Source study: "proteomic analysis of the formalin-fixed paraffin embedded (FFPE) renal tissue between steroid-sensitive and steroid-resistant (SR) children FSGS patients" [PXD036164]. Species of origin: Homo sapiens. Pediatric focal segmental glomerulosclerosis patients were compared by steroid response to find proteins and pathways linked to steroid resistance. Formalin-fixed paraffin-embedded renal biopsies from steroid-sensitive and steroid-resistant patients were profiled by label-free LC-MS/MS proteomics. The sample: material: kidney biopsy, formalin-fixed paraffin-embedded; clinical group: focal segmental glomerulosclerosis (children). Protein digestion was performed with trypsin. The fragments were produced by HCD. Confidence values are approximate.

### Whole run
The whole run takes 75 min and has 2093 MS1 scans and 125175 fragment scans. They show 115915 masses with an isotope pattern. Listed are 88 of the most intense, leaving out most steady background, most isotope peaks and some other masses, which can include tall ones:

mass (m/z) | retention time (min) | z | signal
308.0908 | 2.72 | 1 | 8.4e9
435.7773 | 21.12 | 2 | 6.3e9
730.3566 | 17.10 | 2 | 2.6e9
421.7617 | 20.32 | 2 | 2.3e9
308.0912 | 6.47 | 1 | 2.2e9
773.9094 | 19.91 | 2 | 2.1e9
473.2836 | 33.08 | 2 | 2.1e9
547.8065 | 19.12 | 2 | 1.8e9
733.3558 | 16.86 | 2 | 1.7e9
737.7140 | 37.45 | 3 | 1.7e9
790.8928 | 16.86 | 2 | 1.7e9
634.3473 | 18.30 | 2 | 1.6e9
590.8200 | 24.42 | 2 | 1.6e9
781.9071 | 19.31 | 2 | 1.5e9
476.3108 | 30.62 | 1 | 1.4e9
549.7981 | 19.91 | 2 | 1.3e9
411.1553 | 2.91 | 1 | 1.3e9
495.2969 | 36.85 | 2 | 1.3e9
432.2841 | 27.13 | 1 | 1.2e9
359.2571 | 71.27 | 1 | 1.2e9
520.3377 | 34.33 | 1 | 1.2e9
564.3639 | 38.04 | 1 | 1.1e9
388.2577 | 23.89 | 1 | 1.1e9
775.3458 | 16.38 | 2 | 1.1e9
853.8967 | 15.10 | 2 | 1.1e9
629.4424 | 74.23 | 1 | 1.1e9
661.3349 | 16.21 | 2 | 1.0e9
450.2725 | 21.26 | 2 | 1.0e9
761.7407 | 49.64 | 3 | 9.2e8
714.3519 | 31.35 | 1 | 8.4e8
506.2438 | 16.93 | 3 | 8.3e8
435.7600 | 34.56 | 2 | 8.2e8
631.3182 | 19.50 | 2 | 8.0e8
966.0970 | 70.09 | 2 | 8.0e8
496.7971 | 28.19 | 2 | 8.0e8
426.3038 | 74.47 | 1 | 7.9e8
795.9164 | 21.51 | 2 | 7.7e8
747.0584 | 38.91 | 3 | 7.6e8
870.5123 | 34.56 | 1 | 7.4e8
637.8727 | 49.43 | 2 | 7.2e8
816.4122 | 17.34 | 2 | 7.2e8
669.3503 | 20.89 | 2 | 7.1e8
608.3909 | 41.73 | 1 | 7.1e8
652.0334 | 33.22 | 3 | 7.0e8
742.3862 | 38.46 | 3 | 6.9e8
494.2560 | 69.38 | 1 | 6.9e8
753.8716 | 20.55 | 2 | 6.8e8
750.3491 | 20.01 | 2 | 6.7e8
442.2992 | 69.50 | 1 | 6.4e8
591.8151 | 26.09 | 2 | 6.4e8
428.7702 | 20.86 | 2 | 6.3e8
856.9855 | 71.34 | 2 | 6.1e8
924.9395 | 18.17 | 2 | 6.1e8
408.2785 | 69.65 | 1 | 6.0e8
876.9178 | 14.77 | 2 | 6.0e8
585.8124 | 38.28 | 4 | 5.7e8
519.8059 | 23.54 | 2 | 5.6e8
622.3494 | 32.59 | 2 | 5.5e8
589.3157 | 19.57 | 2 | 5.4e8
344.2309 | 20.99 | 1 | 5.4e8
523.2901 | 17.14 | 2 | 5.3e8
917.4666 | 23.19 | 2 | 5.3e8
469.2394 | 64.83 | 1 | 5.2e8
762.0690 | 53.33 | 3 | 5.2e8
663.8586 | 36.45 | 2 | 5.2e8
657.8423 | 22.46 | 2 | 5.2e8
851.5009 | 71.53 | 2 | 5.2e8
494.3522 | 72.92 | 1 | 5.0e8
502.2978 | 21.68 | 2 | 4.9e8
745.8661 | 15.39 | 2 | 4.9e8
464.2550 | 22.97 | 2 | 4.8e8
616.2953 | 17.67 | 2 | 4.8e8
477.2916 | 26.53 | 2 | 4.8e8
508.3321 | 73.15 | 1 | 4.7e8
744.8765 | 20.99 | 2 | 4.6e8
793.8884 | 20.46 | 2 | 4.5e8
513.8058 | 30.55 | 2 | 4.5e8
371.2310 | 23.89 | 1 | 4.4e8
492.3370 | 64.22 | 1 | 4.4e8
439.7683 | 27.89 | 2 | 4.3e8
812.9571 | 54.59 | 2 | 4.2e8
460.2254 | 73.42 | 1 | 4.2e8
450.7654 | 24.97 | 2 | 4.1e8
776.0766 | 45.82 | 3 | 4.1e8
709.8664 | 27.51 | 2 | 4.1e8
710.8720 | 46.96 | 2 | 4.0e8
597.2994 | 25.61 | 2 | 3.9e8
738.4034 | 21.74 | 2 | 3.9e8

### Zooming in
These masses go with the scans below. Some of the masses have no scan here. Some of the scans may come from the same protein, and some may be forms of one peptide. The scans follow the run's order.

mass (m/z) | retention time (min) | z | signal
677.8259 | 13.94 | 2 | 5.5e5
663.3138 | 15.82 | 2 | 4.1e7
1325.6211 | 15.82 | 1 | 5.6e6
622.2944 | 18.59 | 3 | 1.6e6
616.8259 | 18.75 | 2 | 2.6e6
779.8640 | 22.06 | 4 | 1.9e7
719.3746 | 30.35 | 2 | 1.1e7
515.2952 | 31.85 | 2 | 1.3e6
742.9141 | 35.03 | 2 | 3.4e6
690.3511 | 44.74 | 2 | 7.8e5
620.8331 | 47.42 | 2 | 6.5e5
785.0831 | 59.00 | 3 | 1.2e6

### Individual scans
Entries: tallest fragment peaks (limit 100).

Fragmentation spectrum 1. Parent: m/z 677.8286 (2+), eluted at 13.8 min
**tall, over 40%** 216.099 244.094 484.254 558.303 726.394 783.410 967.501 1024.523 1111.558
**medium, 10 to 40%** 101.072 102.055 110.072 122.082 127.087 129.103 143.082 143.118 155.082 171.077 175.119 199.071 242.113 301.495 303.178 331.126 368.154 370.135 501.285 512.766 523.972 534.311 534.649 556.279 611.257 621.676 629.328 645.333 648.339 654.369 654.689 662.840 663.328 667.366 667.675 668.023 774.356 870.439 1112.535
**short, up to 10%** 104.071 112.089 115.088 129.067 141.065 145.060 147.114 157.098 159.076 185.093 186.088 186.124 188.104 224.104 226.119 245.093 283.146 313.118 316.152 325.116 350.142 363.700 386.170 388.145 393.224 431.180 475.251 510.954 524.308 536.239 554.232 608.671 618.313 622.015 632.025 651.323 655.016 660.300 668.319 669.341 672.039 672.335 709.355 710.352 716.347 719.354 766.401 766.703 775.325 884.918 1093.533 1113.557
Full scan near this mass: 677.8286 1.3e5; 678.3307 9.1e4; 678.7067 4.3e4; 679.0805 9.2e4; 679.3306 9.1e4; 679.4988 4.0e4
Candidates, best first:
- (+57.02)-GESGPSGPAGPTGAR [50%]
- GE(+57.02)SGPSGPAGPTGAR [20%]
- something else [30%]
From: Collagen alpha-1(I) chain (COL1A1, P02452), if the peptide is right
What each peak is for the first candidate:
101.072  int(AG-CO)
102.055  E immonium
127.087  int(GP-CO)
129.067  int(AG)
141.065  int(TG-H2O)
145.060  int(SG)
155.082  int(GP)
157.098  int(PS-CO)
159.076  int(TG)
175.119  y1
185.093  int(PS)
216.099  a2
224.104  int(SGP-H2O)
226.119  int(GPA)
242.113  int(SGP)
244.094  b2
303.178  y3
313.118  b3-H2O
331.126  b3
363.700  y8++
370.135  b4-H2O
388.145  b4
475.251  y11-H2O++
484.254  y11++
501.285  y5
512.766  y12++
554.232  b6-H2O
556.279  y13++
558.303  y6
709.355  y8-NH3
726.394  y8
783.410  y9
870.439  y10
967.501  y11
1024.523  y12
1093.533  y13-H2O
1111.558  y13

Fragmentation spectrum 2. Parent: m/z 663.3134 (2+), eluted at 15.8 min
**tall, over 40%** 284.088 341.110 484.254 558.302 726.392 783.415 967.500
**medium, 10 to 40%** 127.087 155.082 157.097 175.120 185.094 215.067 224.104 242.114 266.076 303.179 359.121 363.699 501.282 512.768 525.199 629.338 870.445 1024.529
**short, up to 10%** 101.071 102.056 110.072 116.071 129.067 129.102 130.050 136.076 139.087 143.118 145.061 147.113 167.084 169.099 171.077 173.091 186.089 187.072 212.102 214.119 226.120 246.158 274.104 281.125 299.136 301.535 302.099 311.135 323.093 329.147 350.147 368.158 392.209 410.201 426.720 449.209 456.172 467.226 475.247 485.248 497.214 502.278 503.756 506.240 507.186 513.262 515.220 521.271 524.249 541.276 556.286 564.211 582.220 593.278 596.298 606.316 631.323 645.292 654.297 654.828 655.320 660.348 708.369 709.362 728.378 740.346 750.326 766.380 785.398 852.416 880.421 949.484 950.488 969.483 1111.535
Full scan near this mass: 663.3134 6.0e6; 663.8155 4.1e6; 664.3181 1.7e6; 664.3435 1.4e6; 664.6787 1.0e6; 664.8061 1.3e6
Candidates, best first:
- (+27.99)-GESGPSGPAGPTGAR [90%]
From: Collagen alpha-1(I) chain (COL1A1, P02452)
What each peak is:
101.071  int(AG-CO)
102.056  E immonium
127.087  int(GP-CO)
129.067  int(AG)
145.061  int(SG)
155.082  int(GP)
157.097  int(PS-CO)
167.084  int(PS-H2O)
169.099  int(PA)
175.120  y1
185.094  int(PS)
187.072  a2
215.067  b2
224.104  int(SGP-H2O)
226.120  int(GPA)
242.114  int(SGP)
246.158  y2
274.104  a3
284.088  b3-H2O
299.136  int(GPSG)
302.099  b3
303.179  y3
329.147  int(SGPS)
341.110  b4-H2O
359.121  b4
363.699  y8++
392.209  y9++
426.720  y10-H2O++
456.172  b5
467.226  int(PSGPAG)
475.247  y11-H2O++
484.254  y11++
501.282  y5
503.756  y12-H2O++
512.768  y12++
525.199  b6-H2O
541.276  y6-NH3
556.286  y13++
558.302  y6
582.220  b7-H2O
629.338  y7
654.297  precursor-H2O++
709.362  y8-NH3
726.392  y8
766.380  y9-NH3
783.415  y9
870.445  y10
949.484  y11-H2O
950.488  y11-H2O 13C
967.500  y11
1024.529  y12

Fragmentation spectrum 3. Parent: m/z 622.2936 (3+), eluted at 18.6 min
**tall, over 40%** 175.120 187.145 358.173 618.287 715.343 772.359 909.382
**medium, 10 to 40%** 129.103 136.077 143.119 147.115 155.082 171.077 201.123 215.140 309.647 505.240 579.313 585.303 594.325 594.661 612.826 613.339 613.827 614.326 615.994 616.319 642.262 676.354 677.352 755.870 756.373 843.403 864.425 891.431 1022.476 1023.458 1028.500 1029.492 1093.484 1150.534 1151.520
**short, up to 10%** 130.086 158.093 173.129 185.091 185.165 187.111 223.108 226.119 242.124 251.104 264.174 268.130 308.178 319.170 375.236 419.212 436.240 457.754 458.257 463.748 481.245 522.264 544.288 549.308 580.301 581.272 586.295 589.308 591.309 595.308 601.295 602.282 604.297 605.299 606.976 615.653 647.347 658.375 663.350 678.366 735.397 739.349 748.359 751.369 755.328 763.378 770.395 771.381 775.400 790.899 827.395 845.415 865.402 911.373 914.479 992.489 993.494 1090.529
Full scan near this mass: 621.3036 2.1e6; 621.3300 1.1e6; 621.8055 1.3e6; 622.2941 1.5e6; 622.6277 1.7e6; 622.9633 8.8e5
Candidates, best first:
- GPP(+15.99)GP(+15.99)M(+15.99)GPP(+15.99)GLAGPP(+15.99)GESGR [40%]
- GP(+15.99)P(+15.99)GPM(+15.99)GPP(+15.99)GLAGPP(+15.99)GESGR [10%]
- GPP(+15.99)GPM(+15.99)GP(+15.99)P(+15.99)GLAGPP(+15.99)GESGR [5%]
- something else [45%]
From: Collagen alpha-1(I) chain (COL1A1, P02452), if the peptide is right
What each peak is for the first candidate:
155.082  b2
158.093  y1-NH3
175.120  y1
226.119  int(AGP)
268.130  b3
309.647  y6++
319.170  y3
358.173  y7++
505.240  y5
618.287  y6
642.262  b7
715.343  y7
755.328  y8-NH3
772.359  y8
843.403  y9
909.382  b10
1022.476  b11
1150.534  b13

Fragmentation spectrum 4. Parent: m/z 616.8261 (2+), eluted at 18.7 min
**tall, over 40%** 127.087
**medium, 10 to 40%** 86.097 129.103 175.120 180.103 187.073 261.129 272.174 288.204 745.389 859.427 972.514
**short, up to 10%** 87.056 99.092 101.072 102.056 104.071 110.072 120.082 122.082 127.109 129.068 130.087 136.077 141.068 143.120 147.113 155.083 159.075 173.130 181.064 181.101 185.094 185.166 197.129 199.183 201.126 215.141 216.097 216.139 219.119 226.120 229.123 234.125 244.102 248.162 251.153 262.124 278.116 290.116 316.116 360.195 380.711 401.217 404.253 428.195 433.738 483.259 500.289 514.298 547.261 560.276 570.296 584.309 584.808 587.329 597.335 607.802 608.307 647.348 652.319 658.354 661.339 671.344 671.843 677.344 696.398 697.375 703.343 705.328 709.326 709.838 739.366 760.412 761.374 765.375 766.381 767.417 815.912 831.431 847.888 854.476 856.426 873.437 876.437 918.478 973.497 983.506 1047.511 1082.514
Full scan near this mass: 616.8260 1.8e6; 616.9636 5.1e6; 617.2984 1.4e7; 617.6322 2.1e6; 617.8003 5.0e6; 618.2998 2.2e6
Candidates, best first:
- IM(+15.99)VQSASPDIR [99%]
From: Kinesin-like protein KIF13B (KIF13B, Q9NQT8)
What each peak is:
86.097  L/I immonium
101.072  Q immonium
175.120  y1
197.129  b2-CH4SO
261.129  b2
288.204  y2
360.195  b3
483.259  y4-NH3
500.289  y4
560.276  y10++
570.296  y5-NH3
608.307  precursor-NH3++
658.354  y6
745.389  y7
856.426  y8-NH3
873.437  y8
972.514  y9
Probably mixed in: GEESAVM(+15.99)LEPR (2+, m/z 617.30): b2 187.073, y2 272.174, b3 316.116, y3 401.217, y4 514.298, y5 661.339, y8 918.478, y9 1047.511

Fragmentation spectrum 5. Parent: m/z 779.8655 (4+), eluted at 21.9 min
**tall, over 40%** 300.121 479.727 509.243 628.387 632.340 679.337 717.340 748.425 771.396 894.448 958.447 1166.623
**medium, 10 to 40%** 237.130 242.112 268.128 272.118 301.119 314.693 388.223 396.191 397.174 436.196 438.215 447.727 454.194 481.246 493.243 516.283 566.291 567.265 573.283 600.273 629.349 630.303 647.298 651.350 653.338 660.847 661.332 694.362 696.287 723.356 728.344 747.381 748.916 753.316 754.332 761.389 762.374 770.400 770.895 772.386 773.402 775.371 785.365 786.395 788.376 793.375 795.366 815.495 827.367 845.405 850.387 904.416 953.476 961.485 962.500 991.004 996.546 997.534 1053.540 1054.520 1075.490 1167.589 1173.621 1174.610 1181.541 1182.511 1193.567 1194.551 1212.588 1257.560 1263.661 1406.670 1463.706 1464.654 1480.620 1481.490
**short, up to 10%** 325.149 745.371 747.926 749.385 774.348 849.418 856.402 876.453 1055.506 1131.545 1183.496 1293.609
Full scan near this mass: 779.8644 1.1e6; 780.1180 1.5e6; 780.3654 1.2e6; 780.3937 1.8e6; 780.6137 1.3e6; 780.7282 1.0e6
Candidates, best first:
- GLP(+15.99)GP(+15.99)PGAP(+15.99)GPQGFQGPP(+15.99)GEP(+15.99)GEP(+15.99)GASGPM(+15.99)GPR [35%]
- something else [65%]
From: Collagen alpha-1(I) chain (COL1A1, P02452), if the peptide is right
What each peak is:
300.121  int(P(+15.99)GE)
396.191  int(P(+15.99)GPQ)
397.174  int(PP(+15.99)GE)
447.727  y10-CH4SO++
479.727  y10++
493.243  int(PGAP(+15.99)GP)
573.283  y5
630.303  y6
651.350  a8
653.338  y7-CH4SO
661.332  b8-H2O
679.337  b8
717.340  y7
775.371  precursor-H2O++++
788.376  y8
795.366  y17-CH4SO++
827.367  y17++
845.405  y9
849.418  b10
894.448  y10-CH4SO
958.447  y10
1131.545  b13
1193.567  y13-CH4SO
1257.560  y13
1406.670  b15
1463.706  b16
1464.654  y31-H2O++

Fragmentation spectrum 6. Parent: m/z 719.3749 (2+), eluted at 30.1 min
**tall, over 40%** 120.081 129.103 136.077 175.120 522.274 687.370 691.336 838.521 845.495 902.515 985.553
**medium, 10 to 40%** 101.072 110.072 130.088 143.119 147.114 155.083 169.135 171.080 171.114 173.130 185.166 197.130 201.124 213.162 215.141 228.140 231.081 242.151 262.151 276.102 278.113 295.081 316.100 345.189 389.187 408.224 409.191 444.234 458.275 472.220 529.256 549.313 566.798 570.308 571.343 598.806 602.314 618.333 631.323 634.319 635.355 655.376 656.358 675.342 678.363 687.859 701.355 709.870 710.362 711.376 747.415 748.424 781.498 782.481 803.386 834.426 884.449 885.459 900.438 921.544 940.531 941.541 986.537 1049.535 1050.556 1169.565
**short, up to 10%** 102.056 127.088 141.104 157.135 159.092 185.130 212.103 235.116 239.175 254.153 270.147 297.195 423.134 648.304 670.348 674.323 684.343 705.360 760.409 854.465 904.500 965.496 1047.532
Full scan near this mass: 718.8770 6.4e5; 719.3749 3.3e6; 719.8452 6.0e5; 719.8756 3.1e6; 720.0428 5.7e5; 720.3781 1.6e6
Candidates, best first:
- LGAMM(+31.99)GPLILM(+15.99)SR [75%]
- LGAM(+31.99)MGPLILM(+15.99)SR [15%]
From: Solute carrier family 22 member 11 (SLC22A11, Q9NSA0)
What each peak is for the first candidate:
143.119  a2
171.114  b2
175.120  y1
242.151  b3
262.151  y2
345.189  y3-CH4SO
409.191  y3
458.275  y4-CH4SO
522.274  y4
566.798  y10-CH4SO++
598.806  y10++
602.314  y11-CH4SO++
618.333  y5-NH3
634.319  y11++
635.355  y5
687.370  precursor-CH4SO++
710.362  precursor-H2O++
781.498  y7-CH4SO
803.386  b8
838.521  y8-CH4SO
845.495  y7
902.515  y8
1047.532  y9-H2O

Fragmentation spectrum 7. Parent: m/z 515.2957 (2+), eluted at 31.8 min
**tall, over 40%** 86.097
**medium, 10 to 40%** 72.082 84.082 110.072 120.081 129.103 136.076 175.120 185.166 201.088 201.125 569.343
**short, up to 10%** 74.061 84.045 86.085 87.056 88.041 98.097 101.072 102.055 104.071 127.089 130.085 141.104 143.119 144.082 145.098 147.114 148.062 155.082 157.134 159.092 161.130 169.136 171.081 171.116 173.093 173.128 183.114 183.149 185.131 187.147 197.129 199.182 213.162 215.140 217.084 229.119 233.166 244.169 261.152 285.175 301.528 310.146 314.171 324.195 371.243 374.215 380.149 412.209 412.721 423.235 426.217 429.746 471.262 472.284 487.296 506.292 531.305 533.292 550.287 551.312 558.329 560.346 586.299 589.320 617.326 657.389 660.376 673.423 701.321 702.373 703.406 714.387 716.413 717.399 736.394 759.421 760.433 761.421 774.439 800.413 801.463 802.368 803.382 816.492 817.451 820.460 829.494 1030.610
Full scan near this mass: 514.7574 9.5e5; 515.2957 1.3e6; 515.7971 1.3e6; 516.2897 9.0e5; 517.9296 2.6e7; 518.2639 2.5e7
Candidates, best first:
- AELFPTPVR [99%]
From: Solute carrier family 22 member 11 (SLC22A11, Q9NSA0)
What each peak is:
72.082  V immonium
74.061  T immonium
84.045  E-H2O immonium
86.097  L/I immonium
102.055  E immonium
120.081  F immonium
173.093  a2
175.120  y1
201.088  b2
285.175  y5++
314.171  b3
371.243  y3
471.262  y8-NH3++
472.284  y4
506.292  precursor-H2O++
569.343  y5
716.413  y6
829.494  y7

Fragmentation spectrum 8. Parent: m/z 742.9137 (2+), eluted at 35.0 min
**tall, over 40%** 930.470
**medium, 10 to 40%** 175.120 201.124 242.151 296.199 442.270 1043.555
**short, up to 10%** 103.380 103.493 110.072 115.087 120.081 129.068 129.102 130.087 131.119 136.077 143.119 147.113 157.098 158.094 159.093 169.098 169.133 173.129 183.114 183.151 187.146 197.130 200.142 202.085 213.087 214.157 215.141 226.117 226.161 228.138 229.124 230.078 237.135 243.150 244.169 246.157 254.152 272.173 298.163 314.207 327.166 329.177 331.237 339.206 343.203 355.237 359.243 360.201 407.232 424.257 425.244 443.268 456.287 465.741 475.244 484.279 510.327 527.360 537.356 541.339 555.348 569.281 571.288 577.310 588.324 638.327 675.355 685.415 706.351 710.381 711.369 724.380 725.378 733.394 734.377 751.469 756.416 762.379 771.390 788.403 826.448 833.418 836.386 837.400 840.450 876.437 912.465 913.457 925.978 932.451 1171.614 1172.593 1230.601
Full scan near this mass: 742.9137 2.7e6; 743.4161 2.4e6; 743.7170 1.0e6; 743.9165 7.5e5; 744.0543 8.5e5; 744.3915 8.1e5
Candidates, best first:
- VTLQIPASSLDANR [99%]
From: Kinesin-like protein KIF13B (KIF13B, Q9NQT8)
What each peak is:
158.094  y1-NH3
169.098  int(PA)
173.129  a2
175.120  y1
183.114  b2-H2O
187.146  int(TL-CO)
197.130  int(TL-H2O)
201.124  b2
214.157  int(LQ-CO)
215.141  int(TL)
242.151  int(LQ)
296.199  b3-H2O
314.207  b3
339.206  int(QIP)
355.237  int(LQI)
360.201  y3
424.257  b4-H2O
425.244  b4-NH3
442.270  b4
456.287  int(TLQI)
465.741  y9++
527.360  a5
555.348  b5
571.288  y5-NH3
577.310  y11-H2O++
762.379  y7
833.418  y8
912.465  y9-H2O
930.470  y9
1043.555  y10
1171.614  y11

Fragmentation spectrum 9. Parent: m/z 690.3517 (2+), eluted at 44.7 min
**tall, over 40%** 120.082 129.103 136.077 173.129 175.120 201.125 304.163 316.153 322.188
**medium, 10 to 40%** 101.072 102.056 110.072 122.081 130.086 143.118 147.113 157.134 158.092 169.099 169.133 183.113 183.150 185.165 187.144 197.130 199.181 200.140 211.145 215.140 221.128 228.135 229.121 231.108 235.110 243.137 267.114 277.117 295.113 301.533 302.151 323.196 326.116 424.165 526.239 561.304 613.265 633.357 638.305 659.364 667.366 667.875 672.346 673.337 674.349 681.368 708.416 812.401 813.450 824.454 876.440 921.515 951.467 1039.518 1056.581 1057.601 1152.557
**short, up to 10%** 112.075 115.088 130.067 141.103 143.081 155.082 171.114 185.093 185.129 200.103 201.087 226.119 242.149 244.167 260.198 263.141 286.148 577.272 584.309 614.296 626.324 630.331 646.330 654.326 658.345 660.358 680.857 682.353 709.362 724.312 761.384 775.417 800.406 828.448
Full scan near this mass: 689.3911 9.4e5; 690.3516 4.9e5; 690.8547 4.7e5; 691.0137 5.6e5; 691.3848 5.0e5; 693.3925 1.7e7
Candidates, best first:
- SIDLPIQSSLC(+47.98)R [90%]
From: Heat shock 70 kDa protein 4L (HSPA4L, O95757)
What each peak is:
101.072  Q immonium
158.092  y1-NH3
173.129  a2
175.120  y1
183.113  b2-H2O
201.125  b2
316.153  b3
326.116  y2
526.239  y4
613.265  y5
951.467  y8

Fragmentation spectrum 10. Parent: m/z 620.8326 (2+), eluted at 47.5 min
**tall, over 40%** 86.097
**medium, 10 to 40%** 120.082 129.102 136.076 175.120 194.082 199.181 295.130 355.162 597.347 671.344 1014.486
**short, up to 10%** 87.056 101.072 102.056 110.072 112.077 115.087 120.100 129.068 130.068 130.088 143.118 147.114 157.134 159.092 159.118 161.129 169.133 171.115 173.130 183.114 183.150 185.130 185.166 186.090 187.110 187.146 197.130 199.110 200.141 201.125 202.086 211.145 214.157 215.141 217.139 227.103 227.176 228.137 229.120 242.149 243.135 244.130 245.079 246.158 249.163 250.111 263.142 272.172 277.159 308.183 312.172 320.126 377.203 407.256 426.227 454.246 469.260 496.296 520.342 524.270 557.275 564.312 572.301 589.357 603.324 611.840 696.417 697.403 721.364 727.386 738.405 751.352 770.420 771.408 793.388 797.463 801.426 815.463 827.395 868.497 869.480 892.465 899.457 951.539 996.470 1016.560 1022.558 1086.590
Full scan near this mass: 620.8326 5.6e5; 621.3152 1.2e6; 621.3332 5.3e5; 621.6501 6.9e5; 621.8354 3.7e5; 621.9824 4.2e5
Candidates, best first:
- LLDEVFFSE(+14.02)K [85%]
- something else [15%]
From: Proteasome subunit alpha type-4 (PSMA4, P25789)
What each peak is:
86.097  L/I immonium
102.056  E immonium
120.082  F immonium
129.102  y1-H2O
130.088  y1-NH3
147.114  y1
199.181  a2
227.176  b2
377.203  y3
524.270  y4
671.344  y5
770.420  y6
899.457  y7
996.470  y8-H2O
1014.486  y8

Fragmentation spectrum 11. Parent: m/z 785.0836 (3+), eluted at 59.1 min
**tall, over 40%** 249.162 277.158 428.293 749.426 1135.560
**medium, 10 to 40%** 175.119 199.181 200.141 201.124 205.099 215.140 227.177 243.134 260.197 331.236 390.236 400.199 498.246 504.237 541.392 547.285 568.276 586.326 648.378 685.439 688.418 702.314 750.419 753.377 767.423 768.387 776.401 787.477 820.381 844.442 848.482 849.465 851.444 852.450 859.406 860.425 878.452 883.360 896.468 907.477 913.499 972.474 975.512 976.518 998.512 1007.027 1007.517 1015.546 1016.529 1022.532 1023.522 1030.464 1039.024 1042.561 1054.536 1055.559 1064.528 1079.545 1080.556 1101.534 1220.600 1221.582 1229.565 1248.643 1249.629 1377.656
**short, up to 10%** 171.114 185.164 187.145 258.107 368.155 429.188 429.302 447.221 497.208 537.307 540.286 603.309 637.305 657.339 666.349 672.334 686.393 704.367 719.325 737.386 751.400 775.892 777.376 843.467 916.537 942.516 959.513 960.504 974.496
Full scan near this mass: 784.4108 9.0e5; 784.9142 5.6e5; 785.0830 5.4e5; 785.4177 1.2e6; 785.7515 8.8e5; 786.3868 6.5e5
Candidates, best first:
- YLEEERPFAIEQVTGM(+15.99)LLAK [99%]
From: Heat shock 70 kDa protein 4L (HSPA4L, O95757)
What each peak is:
200.141  y2-H2O
201.124  y2-NH3
249.162  a2
277.158  b2
331.236  y3
568.276  b9++
648.378  y6
749.426  y7
753.377  b12++
767.423  y14++
820.381  b6
848.482  y8
942.516  y17-CH4SO++
959.513  y9-NH3
974.496  y17++
1039.024  y18++
1135.560  b9
1248.643  b10
1377.656  b11

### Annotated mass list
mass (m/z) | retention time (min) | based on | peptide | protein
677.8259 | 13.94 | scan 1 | (+57.02)-GESGPSGPAGPTGAR (uncertain) | COL1A1, if the peptide is right
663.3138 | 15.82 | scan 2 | (+27.99)-GESGPSGPAGPTGAR | COL1A1
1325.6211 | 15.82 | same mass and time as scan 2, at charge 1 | (+27.99)-GESGPSGPAGPTGAR | COL1A1
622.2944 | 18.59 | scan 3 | GPP(+15.99)GP(+15.99)M(+15.99)GPP(+15.99)GLAGPP(+15.99)GESGR (only a guess) | COL1A1, if the peptide is right
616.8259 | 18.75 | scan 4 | IM(+15.99)VQSASPDIR | KIF13B
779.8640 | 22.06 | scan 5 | GLP(+15.99)GP(+15.99)PGAP(+15.99)GPQGFQGPP(+15.99)GEP(+15.99)GEP(+15.99)GASGPM(+15.99)GPR (only a guess) | COL1A1, if the peptide is right
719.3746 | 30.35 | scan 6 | LGAMM(+31.99)GPLILM(+15.99)SR (site uncertain) | SLC22A11
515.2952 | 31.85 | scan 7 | AELFPTPVR | SLC22A11
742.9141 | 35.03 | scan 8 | VTLQIPASSLDANR | KIF13B
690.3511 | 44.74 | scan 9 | SIDLPIQSSLC(+47.98)R | HSPA4L
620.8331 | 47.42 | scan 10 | LLDEVFFSE(+14.02)K | PSMA4
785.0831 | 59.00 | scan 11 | YLEEERPFAIEQVTGM(+15.99)LLAK | HSPA4L

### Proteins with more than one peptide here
- Scans 4 and 8: 2 peptides of Kinesin-like protein KIF13B (KIF13B, Q9NQT8). These scans cover residues 715-728 and 1491-1501 of its 1826 residues.
- Scans 6 and 7: 2 peptides of Solute carrier family 22 member 11 (SLC22A11, Q9NSA0). These scans cover residues 453-461 and 474-486 of its 550 residues.
- Scans 9 and 11: 2 peptides of Heat shock 70 kDa protein 4L (HSPA4L, O95757). These scans cover residues 105-124 and 579-590 of its 839 residues.